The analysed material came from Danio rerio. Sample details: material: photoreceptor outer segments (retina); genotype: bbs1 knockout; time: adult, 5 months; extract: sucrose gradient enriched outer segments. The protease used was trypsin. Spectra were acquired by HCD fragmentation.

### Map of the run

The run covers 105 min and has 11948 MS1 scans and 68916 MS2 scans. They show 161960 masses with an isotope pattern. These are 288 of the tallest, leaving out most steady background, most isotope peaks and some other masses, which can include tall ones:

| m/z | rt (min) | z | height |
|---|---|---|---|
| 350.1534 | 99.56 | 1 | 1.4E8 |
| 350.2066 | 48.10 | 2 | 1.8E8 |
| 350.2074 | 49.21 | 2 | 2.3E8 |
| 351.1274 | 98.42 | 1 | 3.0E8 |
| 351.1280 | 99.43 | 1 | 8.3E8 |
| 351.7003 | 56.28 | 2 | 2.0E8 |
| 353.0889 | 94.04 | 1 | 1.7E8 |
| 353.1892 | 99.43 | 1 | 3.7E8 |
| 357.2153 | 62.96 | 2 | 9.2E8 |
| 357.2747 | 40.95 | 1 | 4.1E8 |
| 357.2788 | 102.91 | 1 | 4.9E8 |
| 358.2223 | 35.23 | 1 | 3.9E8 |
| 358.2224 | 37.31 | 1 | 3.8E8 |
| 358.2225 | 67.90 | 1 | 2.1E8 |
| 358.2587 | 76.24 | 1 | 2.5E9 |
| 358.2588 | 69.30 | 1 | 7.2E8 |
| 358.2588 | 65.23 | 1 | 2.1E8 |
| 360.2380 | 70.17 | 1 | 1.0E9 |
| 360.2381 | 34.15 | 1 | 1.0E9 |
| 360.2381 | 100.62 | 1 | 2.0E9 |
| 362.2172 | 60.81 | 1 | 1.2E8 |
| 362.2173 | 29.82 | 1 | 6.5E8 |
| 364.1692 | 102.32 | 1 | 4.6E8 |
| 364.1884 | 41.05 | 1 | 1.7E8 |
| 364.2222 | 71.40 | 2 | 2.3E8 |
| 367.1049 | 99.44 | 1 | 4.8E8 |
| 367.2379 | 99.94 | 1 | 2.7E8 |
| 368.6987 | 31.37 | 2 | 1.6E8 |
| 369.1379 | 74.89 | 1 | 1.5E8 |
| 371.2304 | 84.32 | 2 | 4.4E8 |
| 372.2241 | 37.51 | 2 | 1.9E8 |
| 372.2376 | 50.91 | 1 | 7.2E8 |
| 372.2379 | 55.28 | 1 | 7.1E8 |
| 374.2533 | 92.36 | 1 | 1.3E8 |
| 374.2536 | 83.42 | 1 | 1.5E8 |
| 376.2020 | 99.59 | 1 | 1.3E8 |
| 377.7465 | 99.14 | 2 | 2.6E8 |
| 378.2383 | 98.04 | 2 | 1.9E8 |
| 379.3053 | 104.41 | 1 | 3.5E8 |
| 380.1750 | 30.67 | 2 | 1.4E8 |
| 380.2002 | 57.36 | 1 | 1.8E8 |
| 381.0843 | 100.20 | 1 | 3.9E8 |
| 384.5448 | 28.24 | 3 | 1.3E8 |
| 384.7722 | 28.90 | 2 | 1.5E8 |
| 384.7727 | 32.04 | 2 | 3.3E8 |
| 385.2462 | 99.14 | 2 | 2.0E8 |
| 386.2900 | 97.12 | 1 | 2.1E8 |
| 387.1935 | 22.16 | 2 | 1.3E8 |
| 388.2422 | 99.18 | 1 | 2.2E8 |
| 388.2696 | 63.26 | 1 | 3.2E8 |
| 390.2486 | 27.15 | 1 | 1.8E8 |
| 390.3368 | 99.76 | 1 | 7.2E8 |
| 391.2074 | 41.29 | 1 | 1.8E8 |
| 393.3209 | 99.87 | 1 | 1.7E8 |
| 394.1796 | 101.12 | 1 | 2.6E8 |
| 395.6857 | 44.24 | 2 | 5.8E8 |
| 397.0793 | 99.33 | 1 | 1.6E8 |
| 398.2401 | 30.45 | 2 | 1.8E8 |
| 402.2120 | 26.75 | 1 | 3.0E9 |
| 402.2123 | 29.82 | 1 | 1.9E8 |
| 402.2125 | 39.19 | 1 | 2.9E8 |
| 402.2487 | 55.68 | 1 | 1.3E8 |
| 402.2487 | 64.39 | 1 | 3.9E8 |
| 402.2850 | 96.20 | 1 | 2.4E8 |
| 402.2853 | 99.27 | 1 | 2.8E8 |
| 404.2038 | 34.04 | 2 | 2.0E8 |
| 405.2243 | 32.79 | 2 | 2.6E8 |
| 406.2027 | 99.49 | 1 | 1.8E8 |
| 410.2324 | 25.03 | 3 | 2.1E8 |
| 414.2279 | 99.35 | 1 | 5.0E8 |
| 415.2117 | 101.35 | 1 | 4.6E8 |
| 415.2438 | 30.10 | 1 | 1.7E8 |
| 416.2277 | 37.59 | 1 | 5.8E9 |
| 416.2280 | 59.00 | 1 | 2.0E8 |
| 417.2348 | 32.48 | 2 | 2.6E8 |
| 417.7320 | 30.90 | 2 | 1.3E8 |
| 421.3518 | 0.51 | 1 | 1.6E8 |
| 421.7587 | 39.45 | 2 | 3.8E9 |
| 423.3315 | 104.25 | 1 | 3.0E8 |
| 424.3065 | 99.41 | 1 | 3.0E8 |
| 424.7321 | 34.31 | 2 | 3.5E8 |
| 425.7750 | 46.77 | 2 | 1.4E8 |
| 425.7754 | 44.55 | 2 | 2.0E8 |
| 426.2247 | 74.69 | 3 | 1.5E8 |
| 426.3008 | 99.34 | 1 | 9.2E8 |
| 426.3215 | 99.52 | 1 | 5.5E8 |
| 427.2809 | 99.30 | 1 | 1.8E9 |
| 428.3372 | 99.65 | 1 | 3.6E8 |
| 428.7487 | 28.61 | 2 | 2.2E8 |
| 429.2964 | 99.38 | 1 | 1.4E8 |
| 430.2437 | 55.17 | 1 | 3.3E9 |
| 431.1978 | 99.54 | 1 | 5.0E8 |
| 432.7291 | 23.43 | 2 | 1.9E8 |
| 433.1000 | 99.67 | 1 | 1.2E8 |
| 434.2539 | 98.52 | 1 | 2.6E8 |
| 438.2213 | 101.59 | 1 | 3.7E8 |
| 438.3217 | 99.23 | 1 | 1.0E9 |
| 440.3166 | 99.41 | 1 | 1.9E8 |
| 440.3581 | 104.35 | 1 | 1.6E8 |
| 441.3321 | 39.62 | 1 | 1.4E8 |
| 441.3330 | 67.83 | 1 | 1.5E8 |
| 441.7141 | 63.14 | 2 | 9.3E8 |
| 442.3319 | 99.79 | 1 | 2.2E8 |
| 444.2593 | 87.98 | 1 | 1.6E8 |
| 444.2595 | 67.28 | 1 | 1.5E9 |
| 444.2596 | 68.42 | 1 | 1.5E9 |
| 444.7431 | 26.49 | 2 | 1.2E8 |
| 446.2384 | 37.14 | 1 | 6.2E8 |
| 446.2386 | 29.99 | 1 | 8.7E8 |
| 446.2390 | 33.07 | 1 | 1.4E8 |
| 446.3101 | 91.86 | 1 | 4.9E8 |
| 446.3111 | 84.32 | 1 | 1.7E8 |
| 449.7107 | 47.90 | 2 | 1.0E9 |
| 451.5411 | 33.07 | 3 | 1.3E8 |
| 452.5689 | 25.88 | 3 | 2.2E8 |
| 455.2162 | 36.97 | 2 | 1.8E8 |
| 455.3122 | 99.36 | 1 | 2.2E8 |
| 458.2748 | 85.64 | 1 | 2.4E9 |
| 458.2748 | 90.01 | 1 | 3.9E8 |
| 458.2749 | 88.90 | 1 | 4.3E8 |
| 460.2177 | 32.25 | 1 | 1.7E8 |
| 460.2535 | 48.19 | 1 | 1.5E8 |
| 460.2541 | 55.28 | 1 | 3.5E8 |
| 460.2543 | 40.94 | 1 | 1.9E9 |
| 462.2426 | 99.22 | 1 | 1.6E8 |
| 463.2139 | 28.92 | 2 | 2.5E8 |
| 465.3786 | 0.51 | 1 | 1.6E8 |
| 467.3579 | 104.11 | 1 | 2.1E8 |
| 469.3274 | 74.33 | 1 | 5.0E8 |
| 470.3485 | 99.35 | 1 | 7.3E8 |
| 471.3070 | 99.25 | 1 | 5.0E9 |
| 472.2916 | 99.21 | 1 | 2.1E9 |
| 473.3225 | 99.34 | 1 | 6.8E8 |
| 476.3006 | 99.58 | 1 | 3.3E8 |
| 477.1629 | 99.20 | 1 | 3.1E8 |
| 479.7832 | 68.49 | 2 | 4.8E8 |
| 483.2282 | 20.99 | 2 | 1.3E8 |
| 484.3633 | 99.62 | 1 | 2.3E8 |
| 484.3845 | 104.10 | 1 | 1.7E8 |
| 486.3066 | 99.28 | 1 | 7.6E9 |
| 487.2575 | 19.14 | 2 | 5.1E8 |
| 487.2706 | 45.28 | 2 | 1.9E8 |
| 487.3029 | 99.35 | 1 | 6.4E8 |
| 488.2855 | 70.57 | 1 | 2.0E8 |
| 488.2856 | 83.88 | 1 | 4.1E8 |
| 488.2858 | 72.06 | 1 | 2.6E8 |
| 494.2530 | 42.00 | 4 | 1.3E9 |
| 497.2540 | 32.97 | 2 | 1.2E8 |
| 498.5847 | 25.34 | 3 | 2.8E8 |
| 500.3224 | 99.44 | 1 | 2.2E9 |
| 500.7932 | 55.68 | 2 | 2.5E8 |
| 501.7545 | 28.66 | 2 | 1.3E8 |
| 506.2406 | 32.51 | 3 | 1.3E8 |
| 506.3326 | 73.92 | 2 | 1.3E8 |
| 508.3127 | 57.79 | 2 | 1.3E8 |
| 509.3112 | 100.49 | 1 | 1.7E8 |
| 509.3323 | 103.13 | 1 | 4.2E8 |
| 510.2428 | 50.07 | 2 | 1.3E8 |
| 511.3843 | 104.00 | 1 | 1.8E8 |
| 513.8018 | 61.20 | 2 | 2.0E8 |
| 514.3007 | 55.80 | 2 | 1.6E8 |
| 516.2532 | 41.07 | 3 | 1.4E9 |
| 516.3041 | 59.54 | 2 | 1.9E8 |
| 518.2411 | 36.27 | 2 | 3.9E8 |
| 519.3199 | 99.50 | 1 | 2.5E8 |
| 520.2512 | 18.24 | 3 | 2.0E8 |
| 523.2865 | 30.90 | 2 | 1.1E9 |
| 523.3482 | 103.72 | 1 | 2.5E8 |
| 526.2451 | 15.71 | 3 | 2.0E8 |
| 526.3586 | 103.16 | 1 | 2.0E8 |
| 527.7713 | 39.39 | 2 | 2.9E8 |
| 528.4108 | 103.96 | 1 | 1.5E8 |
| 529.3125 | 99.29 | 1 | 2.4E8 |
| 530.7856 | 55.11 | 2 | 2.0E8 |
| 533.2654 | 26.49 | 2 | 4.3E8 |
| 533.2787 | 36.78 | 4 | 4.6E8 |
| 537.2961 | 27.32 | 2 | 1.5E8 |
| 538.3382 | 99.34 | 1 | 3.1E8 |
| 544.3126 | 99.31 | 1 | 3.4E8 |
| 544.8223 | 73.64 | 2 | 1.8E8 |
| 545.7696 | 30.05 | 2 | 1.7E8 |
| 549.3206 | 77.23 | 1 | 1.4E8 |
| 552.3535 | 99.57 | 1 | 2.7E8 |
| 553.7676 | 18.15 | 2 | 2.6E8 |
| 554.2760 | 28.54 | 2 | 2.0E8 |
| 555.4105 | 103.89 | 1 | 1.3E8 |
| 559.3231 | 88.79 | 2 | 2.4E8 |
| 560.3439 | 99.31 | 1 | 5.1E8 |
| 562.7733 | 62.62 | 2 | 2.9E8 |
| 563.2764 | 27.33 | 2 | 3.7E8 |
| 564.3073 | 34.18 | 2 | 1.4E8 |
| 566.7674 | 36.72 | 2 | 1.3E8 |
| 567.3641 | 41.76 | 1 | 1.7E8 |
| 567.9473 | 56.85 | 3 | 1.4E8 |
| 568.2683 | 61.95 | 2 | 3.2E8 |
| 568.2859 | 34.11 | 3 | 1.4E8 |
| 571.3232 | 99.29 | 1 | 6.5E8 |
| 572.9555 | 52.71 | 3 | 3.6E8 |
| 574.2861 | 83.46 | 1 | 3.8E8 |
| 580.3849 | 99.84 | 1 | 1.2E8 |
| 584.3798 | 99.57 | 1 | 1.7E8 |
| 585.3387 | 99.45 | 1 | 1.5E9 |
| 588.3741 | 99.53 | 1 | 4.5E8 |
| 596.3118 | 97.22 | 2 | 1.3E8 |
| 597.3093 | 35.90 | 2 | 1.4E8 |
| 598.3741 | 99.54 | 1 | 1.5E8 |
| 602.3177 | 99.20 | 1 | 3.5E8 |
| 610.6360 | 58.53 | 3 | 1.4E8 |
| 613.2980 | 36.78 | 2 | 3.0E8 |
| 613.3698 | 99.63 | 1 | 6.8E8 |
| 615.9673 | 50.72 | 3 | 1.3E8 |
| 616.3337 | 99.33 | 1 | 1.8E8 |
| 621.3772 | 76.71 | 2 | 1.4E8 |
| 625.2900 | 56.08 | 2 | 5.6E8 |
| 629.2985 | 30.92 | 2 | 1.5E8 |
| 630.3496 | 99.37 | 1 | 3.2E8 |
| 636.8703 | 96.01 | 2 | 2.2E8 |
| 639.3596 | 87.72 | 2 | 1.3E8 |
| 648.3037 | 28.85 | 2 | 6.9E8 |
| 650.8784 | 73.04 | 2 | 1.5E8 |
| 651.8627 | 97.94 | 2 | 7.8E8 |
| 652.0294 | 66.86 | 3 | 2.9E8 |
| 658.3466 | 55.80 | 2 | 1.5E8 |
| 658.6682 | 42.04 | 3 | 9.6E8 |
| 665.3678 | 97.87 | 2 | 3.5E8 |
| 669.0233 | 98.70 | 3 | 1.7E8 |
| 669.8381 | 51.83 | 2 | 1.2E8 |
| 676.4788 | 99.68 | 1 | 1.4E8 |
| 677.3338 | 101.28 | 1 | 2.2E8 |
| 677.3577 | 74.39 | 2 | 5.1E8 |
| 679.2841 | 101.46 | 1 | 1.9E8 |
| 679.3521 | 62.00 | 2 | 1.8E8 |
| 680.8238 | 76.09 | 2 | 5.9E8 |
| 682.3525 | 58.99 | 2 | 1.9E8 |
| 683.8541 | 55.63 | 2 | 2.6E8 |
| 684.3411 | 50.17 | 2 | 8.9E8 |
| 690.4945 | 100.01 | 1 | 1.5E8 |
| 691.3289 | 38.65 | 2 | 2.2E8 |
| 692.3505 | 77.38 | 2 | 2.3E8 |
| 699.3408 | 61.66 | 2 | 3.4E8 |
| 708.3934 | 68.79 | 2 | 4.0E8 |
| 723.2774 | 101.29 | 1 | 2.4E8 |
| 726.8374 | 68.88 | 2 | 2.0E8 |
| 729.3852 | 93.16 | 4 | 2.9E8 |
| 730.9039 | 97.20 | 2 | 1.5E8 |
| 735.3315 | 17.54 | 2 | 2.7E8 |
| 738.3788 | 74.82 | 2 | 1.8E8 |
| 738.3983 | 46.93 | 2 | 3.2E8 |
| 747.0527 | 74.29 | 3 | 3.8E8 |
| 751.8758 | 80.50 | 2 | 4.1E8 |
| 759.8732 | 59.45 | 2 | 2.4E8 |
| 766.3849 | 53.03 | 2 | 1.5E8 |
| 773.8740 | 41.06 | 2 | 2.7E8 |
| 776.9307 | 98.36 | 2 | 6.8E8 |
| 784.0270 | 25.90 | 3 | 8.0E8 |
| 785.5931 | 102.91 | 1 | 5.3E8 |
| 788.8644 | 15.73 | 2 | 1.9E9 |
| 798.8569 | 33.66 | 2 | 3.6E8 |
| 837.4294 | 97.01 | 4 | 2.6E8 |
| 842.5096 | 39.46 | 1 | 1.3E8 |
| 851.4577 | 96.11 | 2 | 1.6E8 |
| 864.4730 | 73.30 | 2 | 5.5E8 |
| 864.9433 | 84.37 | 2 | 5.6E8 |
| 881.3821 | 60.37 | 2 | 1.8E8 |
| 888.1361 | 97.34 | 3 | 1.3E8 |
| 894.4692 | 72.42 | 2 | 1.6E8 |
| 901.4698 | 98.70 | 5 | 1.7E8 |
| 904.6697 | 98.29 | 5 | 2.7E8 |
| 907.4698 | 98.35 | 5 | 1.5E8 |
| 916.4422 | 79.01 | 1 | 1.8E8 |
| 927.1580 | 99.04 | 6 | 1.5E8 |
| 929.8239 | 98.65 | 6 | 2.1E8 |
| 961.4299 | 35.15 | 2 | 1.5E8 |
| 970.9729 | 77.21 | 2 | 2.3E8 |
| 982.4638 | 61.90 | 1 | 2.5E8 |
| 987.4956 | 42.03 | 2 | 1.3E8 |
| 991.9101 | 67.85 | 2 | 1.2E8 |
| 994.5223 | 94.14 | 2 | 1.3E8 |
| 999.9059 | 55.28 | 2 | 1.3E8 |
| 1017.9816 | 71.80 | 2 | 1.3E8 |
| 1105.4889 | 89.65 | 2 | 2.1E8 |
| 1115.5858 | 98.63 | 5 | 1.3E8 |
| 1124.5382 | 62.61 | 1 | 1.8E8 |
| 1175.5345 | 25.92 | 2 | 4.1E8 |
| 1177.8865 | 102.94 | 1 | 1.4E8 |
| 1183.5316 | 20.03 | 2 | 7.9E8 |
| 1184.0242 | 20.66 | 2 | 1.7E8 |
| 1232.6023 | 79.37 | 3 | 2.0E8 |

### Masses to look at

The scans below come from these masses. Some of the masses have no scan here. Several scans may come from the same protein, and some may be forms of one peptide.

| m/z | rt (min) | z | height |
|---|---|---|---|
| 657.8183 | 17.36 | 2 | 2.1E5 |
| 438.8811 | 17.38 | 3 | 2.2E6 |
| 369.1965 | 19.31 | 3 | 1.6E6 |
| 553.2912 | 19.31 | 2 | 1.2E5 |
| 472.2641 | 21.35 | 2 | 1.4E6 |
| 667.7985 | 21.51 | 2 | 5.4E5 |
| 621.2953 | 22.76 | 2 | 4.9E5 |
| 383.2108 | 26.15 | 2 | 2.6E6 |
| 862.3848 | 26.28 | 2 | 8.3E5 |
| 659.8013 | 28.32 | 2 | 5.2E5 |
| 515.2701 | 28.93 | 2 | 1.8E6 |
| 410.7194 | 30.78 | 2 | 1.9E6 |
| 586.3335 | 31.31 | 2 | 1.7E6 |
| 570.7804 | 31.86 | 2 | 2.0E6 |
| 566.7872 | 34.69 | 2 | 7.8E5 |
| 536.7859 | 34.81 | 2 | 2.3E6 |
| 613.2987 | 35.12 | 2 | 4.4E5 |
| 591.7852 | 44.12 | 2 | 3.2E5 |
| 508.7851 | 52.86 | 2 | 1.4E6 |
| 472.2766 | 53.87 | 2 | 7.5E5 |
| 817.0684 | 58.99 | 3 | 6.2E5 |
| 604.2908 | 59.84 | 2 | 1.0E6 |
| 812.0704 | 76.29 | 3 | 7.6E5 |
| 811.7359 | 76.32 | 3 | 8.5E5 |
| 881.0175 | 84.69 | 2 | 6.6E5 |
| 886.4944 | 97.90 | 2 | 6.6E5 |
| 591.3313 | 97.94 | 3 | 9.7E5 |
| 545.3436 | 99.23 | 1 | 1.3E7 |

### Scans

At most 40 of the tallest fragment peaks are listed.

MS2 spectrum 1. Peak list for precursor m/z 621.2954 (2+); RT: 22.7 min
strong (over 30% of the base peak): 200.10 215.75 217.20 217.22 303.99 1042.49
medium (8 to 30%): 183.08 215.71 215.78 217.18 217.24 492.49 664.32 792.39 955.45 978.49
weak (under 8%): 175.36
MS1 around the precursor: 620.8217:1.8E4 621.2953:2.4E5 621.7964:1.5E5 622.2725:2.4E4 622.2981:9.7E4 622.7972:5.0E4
Rank 1: AQSYQEM[Oxidation]QIK, 90%
Protein: Kinectin 1 (ktn1, E7F049)
Ion assignments:
ion	m/z
b2-NH3	183.08
b2	200.10
y5	664.32
y6	792.39
y7	955.45
y8-CH4SO	978.49
y8	1042.49

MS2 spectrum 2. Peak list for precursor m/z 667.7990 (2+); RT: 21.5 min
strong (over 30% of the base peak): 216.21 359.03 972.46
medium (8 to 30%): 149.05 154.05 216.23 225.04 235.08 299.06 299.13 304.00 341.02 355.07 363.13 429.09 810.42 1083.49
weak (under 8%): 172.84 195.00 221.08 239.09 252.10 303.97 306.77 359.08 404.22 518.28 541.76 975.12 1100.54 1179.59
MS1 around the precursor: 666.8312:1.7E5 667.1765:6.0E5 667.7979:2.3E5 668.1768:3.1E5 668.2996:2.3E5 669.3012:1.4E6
Rank 1: SM[Oxidation]QPDDQLQEK, 90%
Protein: Kinectin 1 (ktn1, E7F049)
Ion assignments:
ion	m/z
b2	235.08
b3-CH4SO	299.13
b3	363.13
y3	404.22
y9-H2O(2+)	541.76
y8	972.46
y9-NH3	1083.49
y9	1100.54

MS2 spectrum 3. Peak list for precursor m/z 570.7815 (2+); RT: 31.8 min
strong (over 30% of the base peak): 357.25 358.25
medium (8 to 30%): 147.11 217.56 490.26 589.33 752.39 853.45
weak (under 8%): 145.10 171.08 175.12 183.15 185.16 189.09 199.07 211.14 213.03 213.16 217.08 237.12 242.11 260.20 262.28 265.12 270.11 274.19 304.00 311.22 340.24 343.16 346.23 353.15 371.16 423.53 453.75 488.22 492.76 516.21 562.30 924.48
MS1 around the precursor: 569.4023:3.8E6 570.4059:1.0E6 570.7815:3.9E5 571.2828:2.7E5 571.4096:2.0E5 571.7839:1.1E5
Rank 1: ESATYVSEVR, 99%
Protein: Kinectin 1 (ktn1, E7F049)
Ion assignments:
ion	m/z
y1	175.12
a2	189.09
b2-H2O	199.07
b2	217.08
b3-H2O	270.11
y2	274.19
b4-H2O	371.16
y8-H2O(2+)	453.75
y4	490.26
y5	589.33
y6	752.39
y7	853.45
y8	924.48

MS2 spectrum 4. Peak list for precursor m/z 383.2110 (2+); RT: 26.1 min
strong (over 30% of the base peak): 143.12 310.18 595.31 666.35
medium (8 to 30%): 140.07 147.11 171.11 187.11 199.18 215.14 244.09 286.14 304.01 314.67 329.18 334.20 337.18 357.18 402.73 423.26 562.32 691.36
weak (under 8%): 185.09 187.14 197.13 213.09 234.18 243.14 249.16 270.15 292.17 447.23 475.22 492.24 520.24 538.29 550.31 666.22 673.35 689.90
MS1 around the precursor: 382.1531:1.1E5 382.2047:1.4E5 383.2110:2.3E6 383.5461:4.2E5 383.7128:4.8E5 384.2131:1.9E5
Rank 1: VAGDLYK, 99%
Protein: Kinectin 1 (ktn1, E7F049)
Ion assignments:
ion	m/z
a2	143.12
y1	147.11
b2	171.11
internal AGD	244.09
internal GDL	286.14
y2-H2O	292.17
y2	310.18
internal AGDL	357.18
y3	423.26
y4	538.29
y5	595.31
y6	666.35

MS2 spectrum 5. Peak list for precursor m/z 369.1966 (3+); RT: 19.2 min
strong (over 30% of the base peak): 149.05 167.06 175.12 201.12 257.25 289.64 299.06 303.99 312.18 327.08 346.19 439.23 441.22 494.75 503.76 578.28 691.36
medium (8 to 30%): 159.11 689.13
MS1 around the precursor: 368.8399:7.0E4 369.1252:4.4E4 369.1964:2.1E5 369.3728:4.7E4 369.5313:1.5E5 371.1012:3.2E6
Rank 1: VESVLHEHR, 99%
Protein: Kinectin 1 (ktn1, E7F049)
Ion assignments:
ion	m/z
y1	175.12
a2	201.12
y4(2+)	289.64
y2	312.18
y5(2+)	346.19
y7(2+)	439.23
y3	441.22
y8-H2O(2+)	494.75
y8(2+)	503.76
y4	578.28
y5	691.36

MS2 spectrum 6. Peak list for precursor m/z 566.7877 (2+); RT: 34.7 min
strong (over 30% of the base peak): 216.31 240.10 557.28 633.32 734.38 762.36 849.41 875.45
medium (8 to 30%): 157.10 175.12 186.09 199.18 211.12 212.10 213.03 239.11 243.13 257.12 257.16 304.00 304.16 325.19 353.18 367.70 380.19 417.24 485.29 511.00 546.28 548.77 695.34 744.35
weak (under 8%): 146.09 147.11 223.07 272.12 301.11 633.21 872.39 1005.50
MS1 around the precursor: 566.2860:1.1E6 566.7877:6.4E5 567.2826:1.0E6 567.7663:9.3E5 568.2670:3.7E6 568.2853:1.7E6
Rank 1: QQLESELER selected as M+1, 99%
Protein: Kinectin 1 (ktn1, E7F049)
Ion assignments:
ion	m/z
y1	175.12
b2-H2O	239.11
b2-NH3	240.10
internal LE	243.13
b2	257.12
y2	304.16
b3-NH3	353.18
y3	417.24
y4	546.28
precursor-H2O(2+)	557.28
y5	633.32
y6-H2O	744.35
y6	762.36
y7	875.45

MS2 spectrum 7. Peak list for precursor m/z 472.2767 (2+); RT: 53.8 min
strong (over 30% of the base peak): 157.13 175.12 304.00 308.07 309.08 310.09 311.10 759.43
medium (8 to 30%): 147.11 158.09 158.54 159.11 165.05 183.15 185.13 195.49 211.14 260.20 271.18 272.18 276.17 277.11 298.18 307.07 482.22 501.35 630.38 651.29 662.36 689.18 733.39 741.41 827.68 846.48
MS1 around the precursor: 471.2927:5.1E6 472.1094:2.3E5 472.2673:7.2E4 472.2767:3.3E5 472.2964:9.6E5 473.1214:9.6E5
Rank 1: ALEELQLK, 98%
Protein: Kinectin 1 (ktn1, E7F049)
Ion assignments:
ion	m/z
y1	147.11
a2	157.13
b2	185.13
y2	260.20
y4	501.35
y5	630.38
y6	759.43

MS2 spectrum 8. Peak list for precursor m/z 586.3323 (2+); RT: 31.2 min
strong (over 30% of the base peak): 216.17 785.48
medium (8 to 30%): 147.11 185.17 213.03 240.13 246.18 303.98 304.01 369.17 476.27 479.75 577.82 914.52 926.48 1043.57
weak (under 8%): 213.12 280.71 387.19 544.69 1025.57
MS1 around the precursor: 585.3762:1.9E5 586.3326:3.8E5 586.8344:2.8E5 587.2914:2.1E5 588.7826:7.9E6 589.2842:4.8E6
Rank 1: KEEPVITEVK, 99%
Protein: Kinectin 1 (ktn1, E7F049)
Ion assignments:
ion	m/z
y1	147.11
b2-H2O	240.13
y2	246.18
b3-H2O	369.17
b3	387.19
y4	476.27
precursor-NH3(2+)	577.82
y7	785.48
y8	914.52
b8	926.48
y9	1043.57

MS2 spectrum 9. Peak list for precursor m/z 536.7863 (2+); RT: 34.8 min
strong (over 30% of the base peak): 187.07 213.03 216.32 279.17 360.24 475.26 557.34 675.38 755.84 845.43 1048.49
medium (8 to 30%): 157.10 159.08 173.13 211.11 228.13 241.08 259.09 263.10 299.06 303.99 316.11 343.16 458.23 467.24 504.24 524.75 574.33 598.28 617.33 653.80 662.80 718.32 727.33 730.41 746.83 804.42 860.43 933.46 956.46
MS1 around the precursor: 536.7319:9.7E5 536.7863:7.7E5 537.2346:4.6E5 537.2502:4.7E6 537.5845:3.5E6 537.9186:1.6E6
Rank 1: VQDLLNENK, 90%
Protein: Kinectin 1 (ktn1, E7F049)
Ion assignments:
ion	m/z
b2-NH3	211.11
b2	228.13
b3	343.16
y4	504.24
y5	617.33
y6	730.41
y7	845.43
y8-NH3	956.46
Probably mixed in: VGEEFDEETVDGRK, charge 3, m/z 537.25; its peaks: b2 157.10, y3 360.24, y4 475.26, y5 574.33, y6 675.38, y7 804.42, y8 933.46, y9 1048.49

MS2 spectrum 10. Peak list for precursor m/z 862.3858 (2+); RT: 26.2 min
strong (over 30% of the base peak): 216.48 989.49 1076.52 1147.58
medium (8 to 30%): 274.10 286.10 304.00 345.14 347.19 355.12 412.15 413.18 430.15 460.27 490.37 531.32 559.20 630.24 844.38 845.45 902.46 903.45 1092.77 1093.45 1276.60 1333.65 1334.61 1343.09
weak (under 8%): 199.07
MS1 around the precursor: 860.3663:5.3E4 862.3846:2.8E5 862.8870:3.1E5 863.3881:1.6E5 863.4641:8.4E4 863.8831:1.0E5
Rank 1: ESSSGEASSGDAQALAEK, 99%
Protein: Kinectin 1 (ktn1, E7F049)
Ion assignments:
ion	m/z
b2-H2O	199.07
internal SGE	274.10
b3-H2O	286.10
internal SGEA	345.14
y3	347.19
b5-H2O	430.15
y4	460.27
y5	531.32
b6-H2O	559.20
b7-H2O	630.24
y8	845.45
y9	902.46
y10	989.49
y11	1076.52
y12	1147.58
y13	1276.60
y14	1333.65

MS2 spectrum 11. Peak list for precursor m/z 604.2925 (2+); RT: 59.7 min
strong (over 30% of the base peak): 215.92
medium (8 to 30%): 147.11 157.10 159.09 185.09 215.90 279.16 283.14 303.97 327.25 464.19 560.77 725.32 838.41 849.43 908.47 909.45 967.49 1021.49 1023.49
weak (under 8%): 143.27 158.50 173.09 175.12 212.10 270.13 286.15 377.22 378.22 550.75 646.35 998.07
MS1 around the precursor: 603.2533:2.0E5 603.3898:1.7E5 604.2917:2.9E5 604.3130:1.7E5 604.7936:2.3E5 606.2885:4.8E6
Rank 1: SPNALDNWYK, 99%
Protein: Kinectin 1 (ktn1, E7F049)
Ion assignments:
ion	m/z
y1	147.11
a2	157.10
immonium W	159.09
b2	185.09
internal PNA	283.14
internal NWY	464.19
y9(2+)	560.77
y5	725.32
y6	838.41
y7	909.45
y8	1023.49

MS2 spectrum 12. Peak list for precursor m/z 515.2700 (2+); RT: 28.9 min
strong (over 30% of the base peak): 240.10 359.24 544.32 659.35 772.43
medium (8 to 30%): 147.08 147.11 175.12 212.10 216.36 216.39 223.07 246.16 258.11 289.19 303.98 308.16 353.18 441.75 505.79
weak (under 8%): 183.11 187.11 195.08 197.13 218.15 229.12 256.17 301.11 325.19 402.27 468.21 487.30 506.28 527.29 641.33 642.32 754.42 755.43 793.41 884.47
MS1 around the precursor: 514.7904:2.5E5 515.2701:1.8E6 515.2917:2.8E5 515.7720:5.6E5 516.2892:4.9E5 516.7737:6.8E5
Rank 1: EQLDGQIAR, 99%
Protein: Kinectin 1 (ktn1, E7F049)
Ion assignments:
ion	m/z
y1	175.12
internal LD	229.12
b2-H2O	240.10
y2	246.16
b2	258.11
internal DGQ	301.11
b3-H2O	353.18
y3	359.24
y8-H2O(2+)	441.75
b4-H2O	468.21
y4	487.30
y5-NH3	527.29
y5	544.32
y6-NH3	642.32
y6	659.35
y7-H2O	754.42
y7	772.43

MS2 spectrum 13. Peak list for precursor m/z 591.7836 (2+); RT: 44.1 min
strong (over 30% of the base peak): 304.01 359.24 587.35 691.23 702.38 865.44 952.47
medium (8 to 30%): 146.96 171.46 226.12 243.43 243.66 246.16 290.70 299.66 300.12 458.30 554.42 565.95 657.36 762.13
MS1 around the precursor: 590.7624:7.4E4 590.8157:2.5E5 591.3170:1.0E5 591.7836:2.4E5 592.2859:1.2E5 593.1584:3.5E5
Rank 1: ETSYDEVLAR, 99%
Protein: Kinectin 1 (ktn1, E7F049)
Ion assignments:
ion	m/z
y2	246.16
b3-H2O	300.12
y3	359.24
y4	458.30
y5	587.35
y6	702.38
y7	865.44
y8	952.47

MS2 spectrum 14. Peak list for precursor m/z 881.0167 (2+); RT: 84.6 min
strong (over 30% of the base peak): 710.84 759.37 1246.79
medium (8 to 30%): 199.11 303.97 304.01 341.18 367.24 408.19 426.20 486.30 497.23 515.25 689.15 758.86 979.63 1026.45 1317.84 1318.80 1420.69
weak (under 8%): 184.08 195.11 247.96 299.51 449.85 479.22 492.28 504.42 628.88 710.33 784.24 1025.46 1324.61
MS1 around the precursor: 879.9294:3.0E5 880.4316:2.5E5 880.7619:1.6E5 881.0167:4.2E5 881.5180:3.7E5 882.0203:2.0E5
Rank 1: SSPTAAPAVVPVVVPITR, 60%
Protein: Kinectin 1 (ktn1, E7F049), if the peptide is right
Ion assignments:
ion	m/z
internal PTAA	341.18
b5-H2O	426.20
y4	486.30
b6-H2O	497.23
b6	515.25
y9	979.63
y12	1246.79
y13	1317.84

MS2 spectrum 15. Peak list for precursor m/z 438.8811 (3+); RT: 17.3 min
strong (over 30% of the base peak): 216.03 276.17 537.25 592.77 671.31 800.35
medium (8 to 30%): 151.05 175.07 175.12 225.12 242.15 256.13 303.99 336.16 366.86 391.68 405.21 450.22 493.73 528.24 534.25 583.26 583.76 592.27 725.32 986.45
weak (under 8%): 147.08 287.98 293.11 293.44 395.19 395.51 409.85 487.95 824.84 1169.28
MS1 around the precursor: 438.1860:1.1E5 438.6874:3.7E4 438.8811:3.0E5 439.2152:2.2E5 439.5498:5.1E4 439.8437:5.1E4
Rank 1: LQSSVEHEETR, 99%
Protein: Kinectin 1 (ktn1, E7F049)
Ion assignments:
ion	m/z
internal SS	175.07
y1	175.12
b2-NH3	225.12
b2	242.15
y2	276.17
y5(2+)	336.16
y6-H2O(2+)	391.68
y3	405.21
y7(2+)	450.22
y8(2+)	493.73
y9-H2O(2+)	528.24
y4	534.25
y9(2+)	537.25
y10-H2O(2+)	592.27
y10-NH3(2+)	592.77
y5	671.31
y6	800.35
y8	986.45

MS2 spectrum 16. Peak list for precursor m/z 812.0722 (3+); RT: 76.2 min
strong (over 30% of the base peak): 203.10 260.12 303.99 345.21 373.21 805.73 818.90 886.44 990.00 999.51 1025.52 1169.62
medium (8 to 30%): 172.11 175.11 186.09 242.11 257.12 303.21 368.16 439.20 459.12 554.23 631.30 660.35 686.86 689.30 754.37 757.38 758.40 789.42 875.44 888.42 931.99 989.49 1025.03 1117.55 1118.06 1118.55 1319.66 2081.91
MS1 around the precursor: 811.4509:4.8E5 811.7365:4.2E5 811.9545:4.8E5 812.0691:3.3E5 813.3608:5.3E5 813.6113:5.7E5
Rank 1: QAGQADLIETSGLTQMEEIDRK selected as M+1, 99%
Protein: Kinectin 1 (ktn1, E7F049)
Ion assignments:
ion	m/z
a2	172.11
b3	257.12
y2	303.21
b4-NH3	368.16
b5-NH3	439.20
y13(2+)	754.37
y6	789.42
precursor-H2O(3+)	805.73
y14(2+)	818.90
y15(2+)	875.44
y16(2+)	931.99
y17(2+)	989.49
y17(2+) isotope	990.00
y20(2+)	1117.55
y20(2+) isotope	1118.06
y11	1319.66

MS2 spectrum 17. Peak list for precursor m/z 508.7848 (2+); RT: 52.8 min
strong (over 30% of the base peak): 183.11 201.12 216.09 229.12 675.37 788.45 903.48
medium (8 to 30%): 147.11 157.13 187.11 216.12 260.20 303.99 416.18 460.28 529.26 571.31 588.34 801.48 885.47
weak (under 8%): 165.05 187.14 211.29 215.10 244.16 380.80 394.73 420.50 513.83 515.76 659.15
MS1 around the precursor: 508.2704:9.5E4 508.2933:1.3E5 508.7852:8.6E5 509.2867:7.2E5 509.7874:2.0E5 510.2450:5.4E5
Rank 1: LDLSQAELK, 99%
Protein: Kinectin 1 (ktn1, E7F049)
Ion assignments:
ion	m/z
y1	147.11
a2	201.12
b2	229.12
y2	260.20
y7(2+)	394.73
internal SQAE	416.18
y4	460.28
y5-NH3	571.31
y5	588.34
y6	675.37
y7	788.45
y8-H2O	885.47
y8	903.48

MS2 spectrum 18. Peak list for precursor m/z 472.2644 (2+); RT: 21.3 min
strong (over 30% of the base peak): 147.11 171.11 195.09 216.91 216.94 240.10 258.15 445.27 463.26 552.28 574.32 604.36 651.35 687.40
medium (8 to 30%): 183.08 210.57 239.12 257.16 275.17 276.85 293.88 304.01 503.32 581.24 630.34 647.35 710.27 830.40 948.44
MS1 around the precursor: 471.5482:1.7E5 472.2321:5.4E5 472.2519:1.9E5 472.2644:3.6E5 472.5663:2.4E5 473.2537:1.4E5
Rank 1: QQLEAVQK, 95%
Protein: Kinectin 1 (ktn1, E7F049)
Ion assignments:
ion	m/z
y1	147.11
internal AV	171.11
b2-H2O	239.12
b2-NH3	240.10
y2-H2O	257.16
y2-NH3	258.15
y2	275.17
y4	445.27
precursor-H2O(2+)	463.26
b5-H2O	552.28
y5	574.32
b6-H2O	651.35
y6	687.40

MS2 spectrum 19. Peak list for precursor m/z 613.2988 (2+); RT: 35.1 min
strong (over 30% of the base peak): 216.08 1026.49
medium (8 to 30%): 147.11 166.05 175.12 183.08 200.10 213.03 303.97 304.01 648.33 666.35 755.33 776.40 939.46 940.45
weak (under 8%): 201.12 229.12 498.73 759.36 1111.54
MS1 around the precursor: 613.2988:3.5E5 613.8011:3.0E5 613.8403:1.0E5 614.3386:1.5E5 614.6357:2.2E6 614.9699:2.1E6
Against scan 1, this peptide measures about 15.99 Da lighter. Recurring here: scan 1's b2. Moved by the same mass: scan 1's y5 to 648.33, y6 to 776.40, y7 to 939.46, y8 to 1026.49.
Rank 1: AQSYQEMQIK, 99%
Protein: Kinectin 1 (ktn1, E7F049)
Ion assignments:
ion	m/z
y1	147.11
b2-NH3	183.08
b2	200.10
y5	648.33
y6	776.40
y7	939.46
y8	1026.49

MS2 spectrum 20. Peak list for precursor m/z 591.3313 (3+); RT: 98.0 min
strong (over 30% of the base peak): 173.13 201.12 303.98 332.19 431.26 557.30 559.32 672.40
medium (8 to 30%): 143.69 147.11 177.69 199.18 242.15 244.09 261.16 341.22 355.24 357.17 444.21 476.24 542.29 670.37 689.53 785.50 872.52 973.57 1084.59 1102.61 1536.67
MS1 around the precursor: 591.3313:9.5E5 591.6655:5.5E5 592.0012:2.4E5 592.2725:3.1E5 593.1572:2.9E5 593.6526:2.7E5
Rank 1: TVENLLETSLIQVANK, 99%
Protein: Kinectin 1 (ktn1, E7F049)
Ion assignments:
ion	m/z
y1	147.11
a2	173.13
b2	201.12
internal IQ	242.15
internal EN	244.09
y2	261.16
y3	332.19
internal NLL	341.22
internal LIQ	355.24
y4	431.26
b4	444.21
y5-NH3	542.29
b5	557.30
y5	559.32
b6	670.37
y6	672.40
y7	785.50
y8	872.52
y9	973.57
y10-H2O	1084.59
y10	1102.61

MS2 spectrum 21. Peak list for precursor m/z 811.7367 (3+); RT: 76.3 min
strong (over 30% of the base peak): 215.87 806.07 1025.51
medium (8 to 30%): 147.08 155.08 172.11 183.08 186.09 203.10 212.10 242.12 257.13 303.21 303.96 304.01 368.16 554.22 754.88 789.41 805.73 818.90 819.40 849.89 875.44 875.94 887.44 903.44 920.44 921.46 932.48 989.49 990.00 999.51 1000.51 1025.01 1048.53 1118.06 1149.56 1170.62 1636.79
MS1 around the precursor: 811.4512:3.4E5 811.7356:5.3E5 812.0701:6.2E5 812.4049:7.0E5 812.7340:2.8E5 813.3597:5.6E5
Rank 1: QAGQADLIETSGLTQMEEIDRK, 90%
Protein: Kinectin 1 (ktn1, E7F049)
Ion assignments:
ion	m/z
a2	172.11
b2-NH3	183.08
b3	257.13
y2	303.21
b4-NH3	368.16
b6-NH3	554.22
y6	789.41
precursor-H2O(3+)	805.73
precursor-NH3(3+)	806.07
y14(2+)	818.90
y14(2+) isotope	819.40
y15(2+)	875.44
y15(2+) isotope	875.94
y17(2+)	989.49
y17(2+) isotope	990.00
y18(2+)	1025.01
y18(2+) isotope	1025.51
y9	1149.56
y14	1636.79

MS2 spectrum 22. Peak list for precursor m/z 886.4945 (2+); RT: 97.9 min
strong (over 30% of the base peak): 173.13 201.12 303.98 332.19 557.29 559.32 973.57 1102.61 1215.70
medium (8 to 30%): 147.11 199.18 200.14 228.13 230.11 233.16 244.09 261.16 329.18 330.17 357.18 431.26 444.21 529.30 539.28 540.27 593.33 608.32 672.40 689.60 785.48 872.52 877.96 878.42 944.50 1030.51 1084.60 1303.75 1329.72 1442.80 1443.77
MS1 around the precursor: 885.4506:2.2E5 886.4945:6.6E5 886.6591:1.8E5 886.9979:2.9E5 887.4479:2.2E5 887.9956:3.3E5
Same neutral mass as scan 20, at another charge and at about the same time. Shared peaks include that scan's y3, y4, y5, y6, y7, y8, y9 and y10.
Rank 1: TVENLLETSLIQVANK, 99%
Protein: Kinectin 1 (ktn1, E7F049)
Ion assignments:
ion	m/z
y1	147.11
a2	173.13
internal NL-CO	200.14
b2	201.12
internal NL	228.13
internal EN	244.09
y2	261.16
b3	330.17
y3	332.19
internal ENL	357.18
y4	431.26
b4	444.21
a5	529.30
b5-H2O	539.28
b5-NH3	540.27
b5	557.29
y5	559.32
y6	672.40
y7	785.48
y8	872.52
y9	973.57
y10-H2O	1084.60
y10	1102.61
y11	1215.70
y13	1442.80

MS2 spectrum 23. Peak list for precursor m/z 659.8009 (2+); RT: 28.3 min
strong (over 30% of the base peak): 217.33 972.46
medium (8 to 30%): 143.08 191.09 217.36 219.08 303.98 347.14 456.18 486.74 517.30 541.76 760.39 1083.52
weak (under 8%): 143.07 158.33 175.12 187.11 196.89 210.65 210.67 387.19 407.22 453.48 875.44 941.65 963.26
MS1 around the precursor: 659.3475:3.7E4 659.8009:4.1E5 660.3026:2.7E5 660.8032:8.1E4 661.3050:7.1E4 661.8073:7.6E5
Against scan 2, the neutral mass is about 16.00 Da lighter. The peaks in common include scan 2's y8. Moved by the same mass: scan 2's b2 to 219.08, b3 to 347.14.
Rank 1: SMQPDDQLQEK, 90%
Protein: Kinectin 1 (ktn1, E7F049)
Ion assignments:
ion	m/z
a2	191.09
b2	219.08
b3	347.14
y3-NH3	387.19
y8(2+)	486.74
y4	517.30
y9-H2O(2+)	541.76
y6	760.39
y8	972.46
y9-NH3	1083.52

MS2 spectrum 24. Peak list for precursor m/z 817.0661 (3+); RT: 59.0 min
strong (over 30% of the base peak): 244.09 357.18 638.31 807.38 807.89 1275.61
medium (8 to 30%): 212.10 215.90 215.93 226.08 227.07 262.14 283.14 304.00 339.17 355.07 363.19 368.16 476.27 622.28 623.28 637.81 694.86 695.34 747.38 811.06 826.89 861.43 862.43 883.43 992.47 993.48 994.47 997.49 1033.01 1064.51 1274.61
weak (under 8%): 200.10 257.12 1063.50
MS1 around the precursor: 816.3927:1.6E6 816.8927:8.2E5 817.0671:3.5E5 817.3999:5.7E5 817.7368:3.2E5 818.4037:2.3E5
Compared with scan 21, this peptide measures about 15.99 Da heavier. The peaks in common include that scan's b3. Moved by the same mass, divided by the ion's charge: that scan's y14(2+) to 826.89, y15(2+) to 883.43, y17(2+) to 997.49, y18(2+) to 1033.01.
Rank 1: QAGQADLIETSGLTQM[Oxidation]EEIDRK, 90%
Protein: Kinectin 1 (ktn1, E7F049)
Ion assignments:
ion	m/z
b2	200.10
b3	257.12
b4-NH3	368.16
precursor-H2O(3+)	811.06
y14(2+)	826.89
y15(2+)	883.43
y17(2+)	997.49
y18(2+)	1033.01
y8	1064.51
Probably mixed in: QDLPNAMNAAEITDK, charge 2, m/z 815.89; its peaks: b2 244.09, y2 262.14, b3 357.18, y3 363.19, y4 476.27, y7 747.38, y8 861.43, y9 992.47, y12 1274.61

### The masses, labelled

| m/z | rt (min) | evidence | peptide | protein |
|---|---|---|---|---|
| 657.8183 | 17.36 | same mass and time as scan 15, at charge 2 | LQSSVEHEETR | ktn1 |
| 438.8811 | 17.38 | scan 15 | LQSSVEHEETR | ktn1 |
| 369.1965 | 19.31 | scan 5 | VESVLHEHR | ktn1 |
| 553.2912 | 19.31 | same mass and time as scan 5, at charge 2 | VESVLHEHR | ktn1 |
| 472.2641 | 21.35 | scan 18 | QQLEAVQK | ktn1 |
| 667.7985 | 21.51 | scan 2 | SM[Oxidation]QPDDQLQEK | ktn1 |
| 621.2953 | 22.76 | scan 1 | AQSYQEM[Oxidation]QIK | ktn1 |
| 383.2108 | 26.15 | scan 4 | VAGDLYK | ktn1 |
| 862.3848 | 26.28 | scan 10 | ESSSGEASSGDAQALAEK | ktn1 |
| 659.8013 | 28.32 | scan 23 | SMQPDDQLQEK | ktn1 |
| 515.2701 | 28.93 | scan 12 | EQLDGQIAR | ktn1 |
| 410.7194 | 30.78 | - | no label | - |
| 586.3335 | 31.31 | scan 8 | KEEPVITEVK | ktn1 |
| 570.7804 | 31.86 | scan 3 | ESATYVSEVR | ktn1 |
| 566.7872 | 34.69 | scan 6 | QQLESELER selected as M+1 | ktn1 |
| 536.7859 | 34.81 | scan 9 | VQDLLNENK | ktn1 |
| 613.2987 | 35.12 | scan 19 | AQSYQEMQIK | ktn1 |
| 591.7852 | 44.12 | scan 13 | ETSYDEVLAR | ktn1 |
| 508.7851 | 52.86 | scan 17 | LDLSQAELK | ktn1 |
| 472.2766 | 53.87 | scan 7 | ALEELQLK | ktn1 |
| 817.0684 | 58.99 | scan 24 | QAGQADLIETSGLTQM[Oxidation]EEIDRK | ktn1 |
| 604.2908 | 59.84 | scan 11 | SPNALDNWYK | ktn1 |
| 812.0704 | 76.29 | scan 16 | QAGQADLIETSGLTQMEEIDRK selected as M+1 | ktn1 |
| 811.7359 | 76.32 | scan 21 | QAGQADLIETSGLTQMEEIDRK | ktn1 |
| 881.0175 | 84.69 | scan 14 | SSPTAAPAVVPVVVPITR (uncertain) | ktn1, if the peptide is right |
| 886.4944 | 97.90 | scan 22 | TVENLLETSLIQVANK | ktn1 |
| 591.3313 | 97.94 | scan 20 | TVENLLETSLIQVANK | ktn1 |
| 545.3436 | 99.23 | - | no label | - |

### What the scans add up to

- Scans 1, 2, 3, 4, 5, 6, 7, 8, 9, 10, 11, 12, 13, 15, 16, 17, 18, 19, 20, 21, 22, 23 and 24: 18 peptides of Kinectin 1 (ktn1, E7F049). These scans cover residues 33-42, 234-243, 363-372, 422-430, 442-451, 457-465, 620-639, 741-756, 772-779, 790-797, 1003-1020, 1052-1062, 1067-1075, 1105-1113, 1117-1126, 1177-1183 and 1198-1219 of its 1262 residues. Scan 14 may belong here too.